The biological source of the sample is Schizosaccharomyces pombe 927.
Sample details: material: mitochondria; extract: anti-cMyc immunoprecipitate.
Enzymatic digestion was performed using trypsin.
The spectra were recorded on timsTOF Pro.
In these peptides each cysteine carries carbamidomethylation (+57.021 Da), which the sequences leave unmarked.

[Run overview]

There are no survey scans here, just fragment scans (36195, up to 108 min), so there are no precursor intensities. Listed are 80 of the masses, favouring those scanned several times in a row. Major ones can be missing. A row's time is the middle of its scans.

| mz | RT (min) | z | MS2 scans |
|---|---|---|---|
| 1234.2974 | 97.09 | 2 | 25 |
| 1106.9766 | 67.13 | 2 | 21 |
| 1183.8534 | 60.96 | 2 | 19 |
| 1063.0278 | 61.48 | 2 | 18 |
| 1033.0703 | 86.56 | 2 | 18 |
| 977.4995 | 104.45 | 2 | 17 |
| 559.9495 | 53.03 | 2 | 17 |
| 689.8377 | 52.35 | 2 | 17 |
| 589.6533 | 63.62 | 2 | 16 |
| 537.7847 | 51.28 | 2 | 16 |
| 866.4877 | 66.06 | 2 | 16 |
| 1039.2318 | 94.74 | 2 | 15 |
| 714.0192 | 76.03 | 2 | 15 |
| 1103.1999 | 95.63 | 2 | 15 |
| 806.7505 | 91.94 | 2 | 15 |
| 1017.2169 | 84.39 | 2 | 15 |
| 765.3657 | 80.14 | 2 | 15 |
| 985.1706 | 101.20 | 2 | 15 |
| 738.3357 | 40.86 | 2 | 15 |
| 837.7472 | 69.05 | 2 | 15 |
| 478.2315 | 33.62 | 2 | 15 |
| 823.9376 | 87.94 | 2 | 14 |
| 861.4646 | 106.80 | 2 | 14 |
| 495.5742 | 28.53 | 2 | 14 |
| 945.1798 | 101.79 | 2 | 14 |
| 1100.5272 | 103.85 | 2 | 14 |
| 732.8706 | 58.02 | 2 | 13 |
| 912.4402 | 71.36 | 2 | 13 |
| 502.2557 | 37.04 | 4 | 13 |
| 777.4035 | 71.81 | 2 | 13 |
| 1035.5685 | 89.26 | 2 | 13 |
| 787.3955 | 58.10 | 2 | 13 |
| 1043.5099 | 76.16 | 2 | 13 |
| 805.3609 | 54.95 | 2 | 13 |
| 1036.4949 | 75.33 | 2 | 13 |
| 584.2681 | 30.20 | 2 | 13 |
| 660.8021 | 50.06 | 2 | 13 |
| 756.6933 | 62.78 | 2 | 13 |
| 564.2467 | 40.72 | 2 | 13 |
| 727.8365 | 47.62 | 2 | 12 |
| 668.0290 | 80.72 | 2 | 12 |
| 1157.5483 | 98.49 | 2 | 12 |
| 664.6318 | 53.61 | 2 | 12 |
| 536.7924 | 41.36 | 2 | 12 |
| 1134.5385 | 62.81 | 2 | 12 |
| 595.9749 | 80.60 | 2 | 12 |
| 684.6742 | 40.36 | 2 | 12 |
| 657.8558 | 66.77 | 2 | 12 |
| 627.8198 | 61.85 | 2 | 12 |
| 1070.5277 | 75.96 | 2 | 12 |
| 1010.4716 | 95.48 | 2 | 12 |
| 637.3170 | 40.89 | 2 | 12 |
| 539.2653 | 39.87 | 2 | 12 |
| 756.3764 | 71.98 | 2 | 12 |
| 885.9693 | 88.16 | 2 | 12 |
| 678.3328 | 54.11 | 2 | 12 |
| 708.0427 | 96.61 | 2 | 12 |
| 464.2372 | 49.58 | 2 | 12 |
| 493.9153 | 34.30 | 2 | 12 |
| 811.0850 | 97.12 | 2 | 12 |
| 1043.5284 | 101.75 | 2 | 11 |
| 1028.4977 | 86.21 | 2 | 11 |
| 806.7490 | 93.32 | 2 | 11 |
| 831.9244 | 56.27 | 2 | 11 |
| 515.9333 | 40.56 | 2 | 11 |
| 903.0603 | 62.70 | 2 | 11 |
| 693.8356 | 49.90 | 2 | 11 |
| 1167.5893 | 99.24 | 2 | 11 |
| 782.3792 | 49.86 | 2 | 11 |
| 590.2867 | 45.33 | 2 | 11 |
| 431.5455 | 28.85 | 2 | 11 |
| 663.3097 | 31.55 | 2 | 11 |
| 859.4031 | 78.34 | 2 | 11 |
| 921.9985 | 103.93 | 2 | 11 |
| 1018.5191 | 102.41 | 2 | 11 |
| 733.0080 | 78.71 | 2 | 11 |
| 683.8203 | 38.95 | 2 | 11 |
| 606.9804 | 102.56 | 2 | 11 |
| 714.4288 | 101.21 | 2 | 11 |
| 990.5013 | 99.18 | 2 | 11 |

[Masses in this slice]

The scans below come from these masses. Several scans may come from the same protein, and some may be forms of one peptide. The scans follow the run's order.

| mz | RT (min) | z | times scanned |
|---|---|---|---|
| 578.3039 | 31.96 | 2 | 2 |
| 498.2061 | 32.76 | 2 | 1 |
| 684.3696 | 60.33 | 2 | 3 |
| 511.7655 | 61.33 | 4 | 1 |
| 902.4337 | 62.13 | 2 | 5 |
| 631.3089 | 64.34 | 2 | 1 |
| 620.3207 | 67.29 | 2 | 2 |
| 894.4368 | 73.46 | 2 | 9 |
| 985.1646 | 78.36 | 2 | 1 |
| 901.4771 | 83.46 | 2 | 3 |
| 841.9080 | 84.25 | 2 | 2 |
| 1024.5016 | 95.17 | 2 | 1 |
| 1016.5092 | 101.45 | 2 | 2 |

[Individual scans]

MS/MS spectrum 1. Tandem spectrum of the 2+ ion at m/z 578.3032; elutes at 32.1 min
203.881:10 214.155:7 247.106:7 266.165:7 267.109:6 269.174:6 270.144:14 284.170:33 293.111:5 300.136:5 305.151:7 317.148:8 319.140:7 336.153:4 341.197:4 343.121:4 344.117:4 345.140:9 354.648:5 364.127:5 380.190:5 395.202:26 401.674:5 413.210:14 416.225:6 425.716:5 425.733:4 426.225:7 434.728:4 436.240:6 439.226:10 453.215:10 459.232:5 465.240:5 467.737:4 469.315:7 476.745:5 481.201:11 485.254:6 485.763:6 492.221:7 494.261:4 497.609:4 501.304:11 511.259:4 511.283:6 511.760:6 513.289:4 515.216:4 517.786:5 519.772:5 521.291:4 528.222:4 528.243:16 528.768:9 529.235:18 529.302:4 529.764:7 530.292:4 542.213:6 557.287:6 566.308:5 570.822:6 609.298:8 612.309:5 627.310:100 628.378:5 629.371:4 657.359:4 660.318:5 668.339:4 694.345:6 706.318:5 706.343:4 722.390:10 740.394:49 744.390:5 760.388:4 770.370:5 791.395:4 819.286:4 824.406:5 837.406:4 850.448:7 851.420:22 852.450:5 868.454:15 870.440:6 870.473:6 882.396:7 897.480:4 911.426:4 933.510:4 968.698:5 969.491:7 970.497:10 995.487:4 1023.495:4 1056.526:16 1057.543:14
Candidate peptides:
* VSTQIVDEHK: 99%
Ions assigned: 284.170 (y2), 413.210 (y3), 528.243 (y4), 627.310 (y5), 740.394 (y6), 868.454 (y7), 434.728 (y7^2), 969.491 (y8), 485.254 (y8^2), 1056.526 (y9), 528.768 (y9^2), 529.302 (b5), 628.378 (b6), 395.202 (y3-18), 609.298 (y5-18), 305.151 (y5-18^2), 722.390 (y6-18), 850.448 (y7-18), 851.420 (y7-17), 425.716 (y7-18^2), 476.745 (y8-17^2), 519.772 (y9-18^2), 270.144 (b3-18), 511.283 (b5-18), 501.304 (a5), 267.109 (internal-EH), 317.148 (internal-STQ), 481.201 (internal-VDEH)

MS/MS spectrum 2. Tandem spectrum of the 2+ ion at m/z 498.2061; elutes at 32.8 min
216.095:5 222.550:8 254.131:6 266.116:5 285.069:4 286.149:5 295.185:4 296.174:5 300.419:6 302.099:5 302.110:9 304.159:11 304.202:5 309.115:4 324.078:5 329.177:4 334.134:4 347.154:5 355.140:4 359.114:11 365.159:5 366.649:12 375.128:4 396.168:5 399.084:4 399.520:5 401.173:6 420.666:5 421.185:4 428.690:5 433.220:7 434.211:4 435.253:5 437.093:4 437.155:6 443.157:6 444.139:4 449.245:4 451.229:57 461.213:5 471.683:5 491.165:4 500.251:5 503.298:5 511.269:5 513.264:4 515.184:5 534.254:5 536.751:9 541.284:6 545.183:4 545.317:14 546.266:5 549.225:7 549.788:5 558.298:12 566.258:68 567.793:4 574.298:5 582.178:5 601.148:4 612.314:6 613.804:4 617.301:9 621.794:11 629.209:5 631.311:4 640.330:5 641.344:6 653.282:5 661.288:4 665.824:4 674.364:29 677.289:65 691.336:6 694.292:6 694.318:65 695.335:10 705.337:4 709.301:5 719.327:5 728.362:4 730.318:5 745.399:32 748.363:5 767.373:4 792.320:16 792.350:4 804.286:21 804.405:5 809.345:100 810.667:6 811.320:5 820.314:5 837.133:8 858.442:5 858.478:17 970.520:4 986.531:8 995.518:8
Candidate peptides:
* GEDQDFER: 99%
Ions assigned: 304.159 (y2), 451.229 (y3), 566.258 (y4), 694.318 (y5), 809.345 (y6), 302.099 (b3), 545.183 (b5), 286.149 (y2-18), 433.220 (y3-18), 549.225 (y4-17), 677.289 (y5-17), 792.320 (y6-17), 396.168 (y6-18^2)

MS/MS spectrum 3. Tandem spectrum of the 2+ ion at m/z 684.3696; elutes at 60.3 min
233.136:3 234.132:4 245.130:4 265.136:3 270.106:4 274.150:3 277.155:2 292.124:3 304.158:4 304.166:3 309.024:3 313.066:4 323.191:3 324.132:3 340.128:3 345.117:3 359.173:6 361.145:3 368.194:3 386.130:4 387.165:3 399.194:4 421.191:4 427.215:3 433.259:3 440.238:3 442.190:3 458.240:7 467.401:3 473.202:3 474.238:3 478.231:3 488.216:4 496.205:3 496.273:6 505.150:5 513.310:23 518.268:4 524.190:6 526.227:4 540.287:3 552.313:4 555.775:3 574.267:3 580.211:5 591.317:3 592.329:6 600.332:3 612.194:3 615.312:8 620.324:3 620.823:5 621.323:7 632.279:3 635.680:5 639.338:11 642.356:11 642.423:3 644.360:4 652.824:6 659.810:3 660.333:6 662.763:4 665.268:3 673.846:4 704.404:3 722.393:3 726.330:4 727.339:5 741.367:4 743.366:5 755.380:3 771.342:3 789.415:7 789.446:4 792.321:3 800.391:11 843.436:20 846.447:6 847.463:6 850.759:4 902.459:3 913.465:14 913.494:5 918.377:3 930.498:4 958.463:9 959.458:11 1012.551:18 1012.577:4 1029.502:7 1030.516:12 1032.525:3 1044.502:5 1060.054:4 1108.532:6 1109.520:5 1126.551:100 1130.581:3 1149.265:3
Candidate peptides:
* KIPADGFSLYTR: 99%
Ions assigned: 552.313 (y4), 843.436 (y7), 958.463 (y8), 1029.502 (y9), 1126.551 (y10), 620.324 (y11^2), 1108.532 (y10-18), 1109.520 (y10-17), 488.216 (internal-PADGF)

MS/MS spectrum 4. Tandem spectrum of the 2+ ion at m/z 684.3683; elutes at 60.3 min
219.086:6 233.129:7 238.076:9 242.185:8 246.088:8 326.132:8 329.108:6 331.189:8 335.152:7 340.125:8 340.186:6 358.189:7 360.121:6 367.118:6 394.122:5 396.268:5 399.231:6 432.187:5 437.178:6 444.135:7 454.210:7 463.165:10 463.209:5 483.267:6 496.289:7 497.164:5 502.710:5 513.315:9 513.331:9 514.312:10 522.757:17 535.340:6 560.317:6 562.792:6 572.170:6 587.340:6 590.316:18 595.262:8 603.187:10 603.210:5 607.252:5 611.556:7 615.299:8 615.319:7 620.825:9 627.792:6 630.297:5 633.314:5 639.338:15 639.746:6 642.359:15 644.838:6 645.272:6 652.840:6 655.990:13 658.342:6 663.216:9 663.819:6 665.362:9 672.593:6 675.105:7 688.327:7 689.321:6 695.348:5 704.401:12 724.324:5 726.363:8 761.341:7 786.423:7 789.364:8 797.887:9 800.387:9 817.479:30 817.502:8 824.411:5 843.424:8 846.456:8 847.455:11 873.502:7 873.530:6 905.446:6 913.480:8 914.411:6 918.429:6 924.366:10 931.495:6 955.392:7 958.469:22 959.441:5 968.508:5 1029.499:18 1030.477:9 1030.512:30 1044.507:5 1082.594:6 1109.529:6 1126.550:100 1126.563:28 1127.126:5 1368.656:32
The same precursor as scan 3 and at about the same time. Recurring here: that scan's y7, y8, y9 and y10.
Candidate peptides:
* KIPADGFSLYTR: 99%
Ions assigned: 639.338 (y5), 786.423 (y6), 843.424 (y7), 958.469 (y8), 1029.499 (y9), 1126.550 (y10), 242.185 (b2), 1109.529 (y10-17)

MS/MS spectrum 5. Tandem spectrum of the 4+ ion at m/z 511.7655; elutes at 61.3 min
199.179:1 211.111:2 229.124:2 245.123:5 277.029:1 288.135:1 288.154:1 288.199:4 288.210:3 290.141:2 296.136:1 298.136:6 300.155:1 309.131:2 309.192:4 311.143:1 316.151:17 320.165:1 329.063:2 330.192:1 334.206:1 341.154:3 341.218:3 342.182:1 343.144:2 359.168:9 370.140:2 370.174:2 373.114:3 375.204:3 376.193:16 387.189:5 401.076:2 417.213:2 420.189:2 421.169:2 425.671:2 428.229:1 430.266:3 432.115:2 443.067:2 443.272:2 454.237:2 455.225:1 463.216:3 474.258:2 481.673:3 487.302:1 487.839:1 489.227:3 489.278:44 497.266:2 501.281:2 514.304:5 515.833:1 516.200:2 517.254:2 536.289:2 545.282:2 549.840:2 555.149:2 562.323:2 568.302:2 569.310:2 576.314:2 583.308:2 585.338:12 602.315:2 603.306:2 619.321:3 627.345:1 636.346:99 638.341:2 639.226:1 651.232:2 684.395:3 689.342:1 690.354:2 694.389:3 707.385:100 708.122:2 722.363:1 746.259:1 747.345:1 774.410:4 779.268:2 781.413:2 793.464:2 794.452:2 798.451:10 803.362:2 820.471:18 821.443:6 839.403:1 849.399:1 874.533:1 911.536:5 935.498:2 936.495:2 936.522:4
Candidate peptides: none found
A peptide near this m/z would explain some peaks: SDLAFLNSR, 2+, precursor 511.77. Ions: 316.151 (b3), 376.193 (y3), 387.189 (b4), 489.278 (y4), 636.346 (y5), 707.385 (y6), 820.471 (y7), 935.498 (y8)

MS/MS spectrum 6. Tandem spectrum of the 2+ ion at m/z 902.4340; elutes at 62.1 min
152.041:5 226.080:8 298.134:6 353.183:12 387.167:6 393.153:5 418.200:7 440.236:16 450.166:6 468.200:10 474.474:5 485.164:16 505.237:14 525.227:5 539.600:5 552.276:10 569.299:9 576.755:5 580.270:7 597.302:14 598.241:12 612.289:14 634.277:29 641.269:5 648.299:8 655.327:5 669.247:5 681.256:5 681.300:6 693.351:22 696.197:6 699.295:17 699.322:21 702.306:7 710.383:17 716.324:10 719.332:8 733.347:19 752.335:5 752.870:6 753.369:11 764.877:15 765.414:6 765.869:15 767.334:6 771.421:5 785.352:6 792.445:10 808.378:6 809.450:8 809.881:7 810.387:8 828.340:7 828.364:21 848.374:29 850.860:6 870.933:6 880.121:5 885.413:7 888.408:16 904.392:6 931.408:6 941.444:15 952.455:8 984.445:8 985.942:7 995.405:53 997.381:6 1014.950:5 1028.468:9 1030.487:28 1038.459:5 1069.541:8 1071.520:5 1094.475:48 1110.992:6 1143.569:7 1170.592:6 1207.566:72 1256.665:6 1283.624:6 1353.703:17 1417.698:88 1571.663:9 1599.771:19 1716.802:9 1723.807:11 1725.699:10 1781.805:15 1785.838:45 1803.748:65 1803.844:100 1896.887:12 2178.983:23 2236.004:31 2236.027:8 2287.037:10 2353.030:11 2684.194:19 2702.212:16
Candidate peptides:
* ANNSPILVM[Oxidation]DVEGTDGR: 99%
Ions assigned: 505.237 (y5), 634.277 (y6), 733.347 (y7), 848.374 (y8), 995.405 (y9), 1094.475 (y10), 1207.566 (y11), 1417.698 (y13), 752.870 (y14^2), 809.881 (y15^2), 387.167 (b4), 597.302 (b6), 710.383 (b7), 809.450 (b8), 1071.520 (b10), 1170.592 (b11), 716.324 (y7-17), 931.408 (y9-64), 1030.487 (y10-64), 1143.569 (y11-64), 1353.703 (y13-64), 580.270 (b6-17), 693.351 (b7-17), 1803.844 (prec), 753.369 (y14^2 13C), 810.387 (y15^2 13C)

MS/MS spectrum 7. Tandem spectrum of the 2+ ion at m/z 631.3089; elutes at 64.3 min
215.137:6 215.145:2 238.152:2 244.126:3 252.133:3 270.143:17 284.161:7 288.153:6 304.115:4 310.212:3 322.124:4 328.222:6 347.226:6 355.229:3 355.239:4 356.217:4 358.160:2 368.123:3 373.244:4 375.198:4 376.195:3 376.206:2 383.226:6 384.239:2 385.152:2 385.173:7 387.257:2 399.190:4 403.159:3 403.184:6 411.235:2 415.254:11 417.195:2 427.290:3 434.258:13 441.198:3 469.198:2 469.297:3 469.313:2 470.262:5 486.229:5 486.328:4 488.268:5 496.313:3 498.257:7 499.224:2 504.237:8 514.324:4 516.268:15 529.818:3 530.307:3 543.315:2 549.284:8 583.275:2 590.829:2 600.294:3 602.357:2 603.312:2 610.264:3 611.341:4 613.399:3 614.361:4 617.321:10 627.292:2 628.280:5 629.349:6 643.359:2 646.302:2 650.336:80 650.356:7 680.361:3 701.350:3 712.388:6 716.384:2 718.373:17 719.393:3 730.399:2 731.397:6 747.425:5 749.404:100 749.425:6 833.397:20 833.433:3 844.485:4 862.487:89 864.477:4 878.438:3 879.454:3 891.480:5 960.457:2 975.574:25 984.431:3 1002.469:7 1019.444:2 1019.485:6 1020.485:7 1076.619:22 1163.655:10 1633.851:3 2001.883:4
Candidate peptides:
* EIWDTIENNK: 90%
Ions assigned: 375.198 (y3), 504.237 (y4), 617.321 (y5), 718.373 (y6), 833.397 (y7), 417.195 (y7^2), 1019.485 (y8), 244.126 (y2-17), 486.229 (y4-18), 600.294 (y5-17), 701.350 (y6-17), 1002.469 (y8-17), 984.431 (b8-17), 215.137 (a2), 1020.485 (y8 13C)
Probably mixed in: VSTLLVTDSISK, 2+, precursor 631.86. Ions: 288.153 (b3), 347.226 (y3), 434.258 (y4), 514.324 (b5), 549.284 (y5), 650.336 (y6), 749.404 (y7), 862.487 (y8), 975.574 (y9), 1076.619 (y10), 1163.655 (y11)

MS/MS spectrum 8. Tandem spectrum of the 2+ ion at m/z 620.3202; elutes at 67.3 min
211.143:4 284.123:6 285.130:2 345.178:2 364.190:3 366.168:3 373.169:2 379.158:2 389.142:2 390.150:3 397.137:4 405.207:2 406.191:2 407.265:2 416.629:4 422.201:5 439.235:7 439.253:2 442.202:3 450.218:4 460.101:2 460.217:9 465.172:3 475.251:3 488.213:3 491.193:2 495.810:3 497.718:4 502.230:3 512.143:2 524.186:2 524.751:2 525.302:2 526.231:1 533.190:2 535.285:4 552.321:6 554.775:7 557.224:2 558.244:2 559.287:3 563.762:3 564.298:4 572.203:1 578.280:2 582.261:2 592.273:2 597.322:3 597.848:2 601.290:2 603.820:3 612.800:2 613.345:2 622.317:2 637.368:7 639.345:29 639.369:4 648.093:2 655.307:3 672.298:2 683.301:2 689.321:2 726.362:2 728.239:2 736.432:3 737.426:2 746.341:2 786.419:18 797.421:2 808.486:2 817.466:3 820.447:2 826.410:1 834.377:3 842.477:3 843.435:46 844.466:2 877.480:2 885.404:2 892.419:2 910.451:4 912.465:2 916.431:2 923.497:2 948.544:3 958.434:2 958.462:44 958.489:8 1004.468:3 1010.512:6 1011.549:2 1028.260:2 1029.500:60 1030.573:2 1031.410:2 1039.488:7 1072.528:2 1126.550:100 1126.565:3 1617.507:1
Compared with scan 4, this peptide measures about 128.10 Da lighter. Shared peaks include that scan's y5, y6, y7, y8, y9 and y10.
Candidate peptides:
* IPADGFSLYTR: 99%
Ions assigned: 439.235 (y3), 552.321 (y4), 639.345 (y5), 786.419 (y6), 843.435 (y7), 958.462 (y8), 1029.500 (y9), 1126.550 (y10), 211.143 (b2), 601.290 (b6), 422.201 (y3-17), 535.285 (y4-17), 622.317 (y5-17), 826.410 (y7-17), 554.775 (y10-18^2), 284.123 (internal-PAD), 488.213 (internal-PADGF)

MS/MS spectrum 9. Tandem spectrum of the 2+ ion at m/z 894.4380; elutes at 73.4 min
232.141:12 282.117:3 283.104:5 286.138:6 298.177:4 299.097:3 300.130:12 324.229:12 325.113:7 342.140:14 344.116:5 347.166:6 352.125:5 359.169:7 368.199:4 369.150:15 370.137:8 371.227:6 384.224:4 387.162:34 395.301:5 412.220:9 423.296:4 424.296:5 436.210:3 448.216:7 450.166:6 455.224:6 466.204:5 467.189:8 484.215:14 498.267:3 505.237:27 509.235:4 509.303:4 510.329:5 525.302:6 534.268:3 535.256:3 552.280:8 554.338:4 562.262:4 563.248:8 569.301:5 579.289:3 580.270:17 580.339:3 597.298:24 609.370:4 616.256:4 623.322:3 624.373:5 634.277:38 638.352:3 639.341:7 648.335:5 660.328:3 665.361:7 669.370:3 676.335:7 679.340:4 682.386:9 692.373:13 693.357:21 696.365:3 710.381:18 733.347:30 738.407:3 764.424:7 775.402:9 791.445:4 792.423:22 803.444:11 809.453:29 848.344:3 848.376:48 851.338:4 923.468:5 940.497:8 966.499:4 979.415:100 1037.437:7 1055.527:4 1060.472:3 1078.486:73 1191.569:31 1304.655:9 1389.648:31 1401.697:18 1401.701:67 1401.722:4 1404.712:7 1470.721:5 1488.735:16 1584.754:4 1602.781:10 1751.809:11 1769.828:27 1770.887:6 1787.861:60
Relative to scan 6, this peptide measures about 15.99 Da lighter. Shared peaks include that scan's b4, b6, b7, b8, y5, y6, y7 and y8. Moved by the same mass: scan 6's b10 to 1055.527, y9 to 979.415, y10 to 1078.486, y11 to 1191.569, y13 to 1401.701.
Candidate peptides:
* ANNSPILVMDVEGTDGR: 99%
Ions assigned: 232.141 (y2), 347.166 (y3), 448.216 (y4), 505.237 (y5), 634.277 (y6), 733.347 (y7), 848.376 (y8), 979.415 (y9), 1078.486 (y10), 1191.569 (y11), 1304.655 (y12), 1401.701 (y13), 1488.735 (y14), 1602.781 (y15), 300.130 (b3), 387.162 (b4), 484.215 (b5), 597.298 (b6), 710.381 (b7), 809.453 (b8), 940.497 (b9), 1055.527 (b10), 1060.472 (y10-18), 1470.721 (y14-18), 1584.754 (y15-18), 282.117 (b3-18), 283.104 (b3-17), 369.150 (b4-18), 370.137 (b4-17), 466.204 (b5-18), 467.189 (b5-17), 579.289 (b6-18), 580.270 (b6-17), 692.373 (b7-18), 693.357 (b7-17), 791.445 (b8-18), 792.423 (b8-17), 923.468 (b9-17), 359.169 (a4), 569.301 (a6), 682.386 (a7), 1787.861 (prec), 298.177 (internal-SPI), 324.229 (internal-PIL), 412.220 (internal-NSPI), 423.296 (internal-PILV), 554.338 (internal-PILVM)
Probably mixed in: LDGLPLAASVDDESTER, 2+, precursor 894.43. Ions: 286.138 (b3), 851.338 (y7), 1037.437 (y9), 1389.648 (y13)

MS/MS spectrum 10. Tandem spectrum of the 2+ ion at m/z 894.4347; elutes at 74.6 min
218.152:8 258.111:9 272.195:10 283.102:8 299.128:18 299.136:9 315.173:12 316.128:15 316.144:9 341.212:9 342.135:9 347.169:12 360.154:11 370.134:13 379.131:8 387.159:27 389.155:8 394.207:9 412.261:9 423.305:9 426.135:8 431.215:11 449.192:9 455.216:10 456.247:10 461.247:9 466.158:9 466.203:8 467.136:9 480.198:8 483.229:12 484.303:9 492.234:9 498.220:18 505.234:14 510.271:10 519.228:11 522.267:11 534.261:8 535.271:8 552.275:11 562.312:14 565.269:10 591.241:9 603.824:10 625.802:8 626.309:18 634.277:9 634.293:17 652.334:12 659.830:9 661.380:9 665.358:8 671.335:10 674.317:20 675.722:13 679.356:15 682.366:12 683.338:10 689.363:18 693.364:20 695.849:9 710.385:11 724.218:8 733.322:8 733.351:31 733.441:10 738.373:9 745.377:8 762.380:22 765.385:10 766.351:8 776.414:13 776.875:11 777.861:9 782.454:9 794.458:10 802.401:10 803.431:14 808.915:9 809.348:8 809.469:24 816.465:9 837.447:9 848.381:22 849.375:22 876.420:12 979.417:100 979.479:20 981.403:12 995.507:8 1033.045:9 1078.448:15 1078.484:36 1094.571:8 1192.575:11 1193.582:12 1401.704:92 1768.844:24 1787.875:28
Same precursor as scan 9. Recurring here: scan 9's y3, y5, y6, y7, y8, y9, y10 and y13.
Candidate peptides:
* ANNSPILVMDVEGTDGR: 99%
Ions assigned: 347.169 (y3), 505.234 (y5), 634.277 (y6), 733.351 (y7), 848.381 (y8), 979.417 (y9), 1078.484 (y10), 1401.704 (y13), 387.159 (b4), 710.385 (b7), 283.102 (b3-17), 370.134 (b4-17), 466.203 (b5-18), 693.364 (b7-17), 299.136 (internal-NSP), 316.128 (internal-NNS)

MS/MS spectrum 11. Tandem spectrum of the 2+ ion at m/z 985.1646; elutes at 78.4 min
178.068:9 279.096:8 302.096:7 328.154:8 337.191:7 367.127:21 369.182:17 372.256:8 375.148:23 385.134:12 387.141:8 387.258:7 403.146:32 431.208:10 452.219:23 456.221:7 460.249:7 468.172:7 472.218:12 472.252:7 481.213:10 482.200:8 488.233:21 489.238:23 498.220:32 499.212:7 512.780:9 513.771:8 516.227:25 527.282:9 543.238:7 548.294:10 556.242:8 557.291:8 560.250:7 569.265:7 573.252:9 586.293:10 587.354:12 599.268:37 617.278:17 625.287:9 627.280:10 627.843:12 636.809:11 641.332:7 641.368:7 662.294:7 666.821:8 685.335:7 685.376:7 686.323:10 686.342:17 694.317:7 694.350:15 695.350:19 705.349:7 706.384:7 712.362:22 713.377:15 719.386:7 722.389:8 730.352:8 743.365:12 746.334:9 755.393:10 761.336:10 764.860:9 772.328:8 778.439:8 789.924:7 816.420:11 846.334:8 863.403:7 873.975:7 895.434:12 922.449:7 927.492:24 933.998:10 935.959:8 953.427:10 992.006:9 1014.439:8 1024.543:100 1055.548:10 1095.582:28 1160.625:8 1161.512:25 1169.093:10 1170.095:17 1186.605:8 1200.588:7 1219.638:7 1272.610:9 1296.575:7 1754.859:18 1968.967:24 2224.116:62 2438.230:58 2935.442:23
Candidate peptides: no peptide assigned

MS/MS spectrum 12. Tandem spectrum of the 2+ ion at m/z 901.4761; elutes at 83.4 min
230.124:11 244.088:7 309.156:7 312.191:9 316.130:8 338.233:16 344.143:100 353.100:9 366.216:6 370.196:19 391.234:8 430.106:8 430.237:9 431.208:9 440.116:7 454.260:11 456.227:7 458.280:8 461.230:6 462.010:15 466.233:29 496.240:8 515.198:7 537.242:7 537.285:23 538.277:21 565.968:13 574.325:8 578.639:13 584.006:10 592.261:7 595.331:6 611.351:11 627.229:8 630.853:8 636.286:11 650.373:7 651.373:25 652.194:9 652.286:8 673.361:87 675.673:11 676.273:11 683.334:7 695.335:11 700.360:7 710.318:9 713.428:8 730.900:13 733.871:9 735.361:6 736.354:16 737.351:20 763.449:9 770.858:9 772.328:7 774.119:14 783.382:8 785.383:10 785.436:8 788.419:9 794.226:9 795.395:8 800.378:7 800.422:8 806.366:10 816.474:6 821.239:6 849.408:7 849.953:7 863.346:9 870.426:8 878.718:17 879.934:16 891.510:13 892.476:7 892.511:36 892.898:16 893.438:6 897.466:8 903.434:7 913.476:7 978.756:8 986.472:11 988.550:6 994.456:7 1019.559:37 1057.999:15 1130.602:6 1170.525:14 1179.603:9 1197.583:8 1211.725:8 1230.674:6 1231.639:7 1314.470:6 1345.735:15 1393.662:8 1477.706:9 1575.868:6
Candidate peptides:
* DLDLPTQQQLLAQYR: 99%
Ions assigned: 466.233 (y3), 537.285 (y4), 650.373 (y5), 763.449 (y6), 891.510 (y7), 1019.559 (y8), 574.325 (y9^2), 1345.735 (y11), 673.361 (y11^2), 344.143 (b3), 783.382 (b7), 1130.602 (y9-17), 1230.674 (y10-18), 1231.639 (y10-17), 893.438 (b8-18), 892.476 (prec-18^2), 312.191 (internal-LPT)

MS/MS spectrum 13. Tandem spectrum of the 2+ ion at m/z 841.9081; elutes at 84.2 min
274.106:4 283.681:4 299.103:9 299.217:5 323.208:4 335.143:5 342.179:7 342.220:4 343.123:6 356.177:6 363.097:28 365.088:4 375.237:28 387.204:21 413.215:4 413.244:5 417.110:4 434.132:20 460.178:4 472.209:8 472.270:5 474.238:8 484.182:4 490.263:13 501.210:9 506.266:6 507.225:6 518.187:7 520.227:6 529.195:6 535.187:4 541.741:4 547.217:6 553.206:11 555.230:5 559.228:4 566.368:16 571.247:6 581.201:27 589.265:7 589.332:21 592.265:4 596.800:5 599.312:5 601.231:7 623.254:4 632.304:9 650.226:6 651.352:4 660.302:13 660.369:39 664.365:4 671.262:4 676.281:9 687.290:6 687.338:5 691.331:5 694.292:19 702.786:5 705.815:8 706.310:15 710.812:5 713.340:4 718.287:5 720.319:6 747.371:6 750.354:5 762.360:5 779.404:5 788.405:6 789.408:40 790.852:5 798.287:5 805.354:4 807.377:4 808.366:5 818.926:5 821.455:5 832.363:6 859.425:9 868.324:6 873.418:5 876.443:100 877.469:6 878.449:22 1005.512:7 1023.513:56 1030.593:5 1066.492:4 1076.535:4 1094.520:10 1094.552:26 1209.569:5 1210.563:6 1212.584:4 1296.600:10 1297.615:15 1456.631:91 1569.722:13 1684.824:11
Candidate peptides:
* ILCSDAFSEAVDSLR: 99%
Ions assigned: 375.237 (y3), 490.263 (y4), 589.332 (y5), 660.369 (y6), 789.408 (y7), 876.443 (y8), 1023.513 (y9), 1094.552 (y10), 1209.569 (y11), 1296.600 (y12), 1456.631 (y13), 1569.722 (y14), 387.204 (b3), 474.238 (b4), 589.265 (b5), 660.302 (b6), 807.377 (b7), 859.425 (y8-17), 1005.512 (y9-18), 1076.535 (y10-18), 632.304 (a6), 363.097 (internal-CSD), 434.132 (internal-CSDA), 1210.563 (y11 13C), 1297.615 (y12 13C)

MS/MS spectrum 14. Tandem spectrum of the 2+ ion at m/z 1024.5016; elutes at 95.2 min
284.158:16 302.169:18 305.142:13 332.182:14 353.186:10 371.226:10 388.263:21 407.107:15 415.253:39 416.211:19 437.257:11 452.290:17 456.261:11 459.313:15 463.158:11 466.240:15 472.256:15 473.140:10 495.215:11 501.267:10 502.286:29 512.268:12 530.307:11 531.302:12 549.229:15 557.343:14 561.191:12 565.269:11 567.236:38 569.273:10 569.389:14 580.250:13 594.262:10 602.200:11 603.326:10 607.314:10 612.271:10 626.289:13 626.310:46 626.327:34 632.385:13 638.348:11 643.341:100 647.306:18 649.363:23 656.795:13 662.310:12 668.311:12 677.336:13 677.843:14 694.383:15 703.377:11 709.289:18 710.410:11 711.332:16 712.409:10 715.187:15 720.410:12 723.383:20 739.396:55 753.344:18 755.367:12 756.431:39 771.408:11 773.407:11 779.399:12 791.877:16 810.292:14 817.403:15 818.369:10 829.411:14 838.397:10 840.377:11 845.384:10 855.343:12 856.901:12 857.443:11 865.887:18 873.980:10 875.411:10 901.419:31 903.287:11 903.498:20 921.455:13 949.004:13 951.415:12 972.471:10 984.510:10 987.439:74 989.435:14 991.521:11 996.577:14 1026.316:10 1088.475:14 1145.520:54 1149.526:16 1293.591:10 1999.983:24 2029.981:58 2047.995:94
Candidate peptides:
* STLLNNLFGTSFSVM[Oxidation]DASK: 99%
Ions assigned: 567.236 (y5), 753.344 (y7), 987.439 (y9), 1088.475 (y10), 1145.520 (y11), 302.169 (b3), 415.253 (b4), 643.341 (b6), 756.431 (b7), 903.498 (b8), 549.229 (y5-18), 921.455 (y17-18^2), 972.471 (y18-17^2), 284.158 (b3-18), 512.268 (b5-17), 626.310 (b6-17), 739.396 (b7-17), 2047.995 (prec)

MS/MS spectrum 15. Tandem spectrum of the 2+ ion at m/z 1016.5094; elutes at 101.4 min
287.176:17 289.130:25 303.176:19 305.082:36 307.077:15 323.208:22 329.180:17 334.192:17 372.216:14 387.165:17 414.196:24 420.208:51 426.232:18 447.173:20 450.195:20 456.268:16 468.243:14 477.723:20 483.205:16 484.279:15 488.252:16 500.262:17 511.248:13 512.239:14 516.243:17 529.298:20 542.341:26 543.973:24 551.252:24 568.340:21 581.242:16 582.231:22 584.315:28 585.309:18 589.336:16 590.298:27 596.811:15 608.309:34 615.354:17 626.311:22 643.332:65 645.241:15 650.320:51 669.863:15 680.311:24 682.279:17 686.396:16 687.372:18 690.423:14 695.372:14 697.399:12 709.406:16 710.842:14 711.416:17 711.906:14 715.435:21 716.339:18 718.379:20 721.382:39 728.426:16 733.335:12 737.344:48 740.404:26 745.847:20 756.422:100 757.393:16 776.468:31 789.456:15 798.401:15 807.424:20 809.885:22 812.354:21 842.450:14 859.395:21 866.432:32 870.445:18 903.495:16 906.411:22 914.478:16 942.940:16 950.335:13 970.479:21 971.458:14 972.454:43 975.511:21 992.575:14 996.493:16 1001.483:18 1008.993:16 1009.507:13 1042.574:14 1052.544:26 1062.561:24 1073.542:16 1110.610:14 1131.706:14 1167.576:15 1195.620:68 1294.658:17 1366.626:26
Compared with scan 14, the neutral mass is about 15.98 Da lighter. The peaks in common include that scan's b6, b7 and b8. Shifted by that mass: scan 14's y5 to 551.252, y7 to 737.344, y9 to 971.458.
Candidate peptides:
* STLLNNLFGTSFSVMDASK: 99%
Ions assigned: 420.208 (y4), 551.252 (y5), 650.320 (y6), 737.344 (y7), 971.458 (y9), 529.298 (b5), 643.332 (b6), 756.422 (b7), 903.495 (b8), 287.176 (y3-18), 477.723 (y9-17^2), 626.311 (b6-17), 728.426 (a7)

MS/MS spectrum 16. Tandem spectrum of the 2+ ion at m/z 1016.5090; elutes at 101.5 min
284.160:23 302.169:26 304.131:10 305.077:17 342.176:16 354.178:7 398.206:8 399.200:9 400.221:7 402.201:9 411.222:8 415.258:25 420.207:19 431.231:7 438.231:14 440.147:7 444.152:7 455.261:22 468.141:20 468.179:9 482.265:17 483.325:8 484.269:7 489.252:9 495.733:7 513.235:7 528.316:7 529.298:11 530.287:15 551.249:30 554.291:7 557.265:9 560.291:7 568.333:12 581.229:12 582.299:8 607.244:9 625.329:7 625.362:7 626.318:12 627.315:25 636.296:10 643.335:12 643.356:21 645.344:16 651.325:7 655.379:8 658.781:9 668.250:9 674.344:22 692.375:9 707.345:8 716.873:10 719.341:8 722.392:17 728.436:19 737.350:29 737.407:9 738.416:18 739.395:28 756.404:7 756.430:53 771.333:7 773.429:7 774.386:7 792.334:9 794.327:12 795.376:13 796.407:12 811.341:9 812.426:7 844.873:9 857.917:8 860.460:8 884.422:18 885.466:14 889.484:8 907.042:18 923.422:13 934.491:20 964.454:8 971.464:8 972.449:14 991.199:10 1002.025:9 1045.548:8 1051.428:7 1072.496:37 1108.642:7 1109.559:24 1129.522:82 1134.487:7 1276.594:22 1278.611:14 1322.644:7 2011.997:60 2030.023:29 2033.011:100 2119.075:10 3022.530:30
Same precursor as scan 15 and at about the same time. Shared peaks include that scan's b5, b6, b7, y4, y5, y7 and y9.
Candidate peptides:
* STLLNNLFGTSFSVMDASK: 99%
Ions assigned: 420.207 (y4), 551.249 (y5), 737.350 (y7), 884.422 (y8), 971.464 (y9), 1072.496 (y10), 1129.522 (y11), 1276.594 (y12), 302.169 (b3), 415.258 (b4), 529.298 (b5), 643.335 (b6), 756.430 (b7), 402.201 (y4-18), 719.341 (y7-18), 284.160 (b3-18), 625.329 (b6-18), 626.318 (b6-17), 738.416 (b7-18), 739.395 (b7-17), 885.466 (b8-18), 1278.611 (b12-17), 342.176 (internal-LNN), 455.261 (internal-LLNN)

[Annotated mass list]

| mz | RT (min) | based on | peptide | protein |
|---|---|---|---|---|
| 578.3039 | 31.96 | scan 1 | VSTQIVDEHK | sey1 |
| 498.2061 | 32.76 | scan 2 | GEDQDFER | sey1 |
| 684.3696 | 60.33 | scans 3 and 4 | KIPADGFSLYTR | sey1 |
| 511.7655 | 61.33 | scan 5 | unassigned | - |
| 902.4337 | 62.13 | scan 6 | ANNSPILVM[Oxidation]DVEGTDGR | sey1 |
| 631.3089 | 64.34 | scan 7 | EIWDTIENNK | sey1 |
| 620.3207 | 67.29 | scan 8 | IPADGFSLYTR | sey1 |
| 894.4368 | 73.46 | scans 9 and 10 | ANNSPILVMDVEGTDGR | sey1 |
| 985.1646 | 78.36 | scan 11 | unassigned | - |
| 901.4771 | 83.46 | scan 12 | DLDLPTQQQLLAQYR | sey1 |
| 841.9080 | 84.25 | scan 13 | ILCSDAFSEAVDSLR | sey1 |
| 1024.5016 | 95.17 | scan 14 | STLLNNLFGTSFSVM[Oxidation]DASK | sey1 |
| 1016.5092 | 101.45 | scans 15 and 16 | STLLNNLFGTSFSVMDASK | sey1 |

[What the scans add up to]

- Scans 1, 2, 3, 4, 6, 7, 8, 9, 10, 12, 13, 14, 15 and 16: 9 peptides of Protein sey1 (sey1, Q9UTE0). These scans cover residues 8-17, 53-71, 84-100, 103-110, 220-234 and 254-290 of its 762 residues.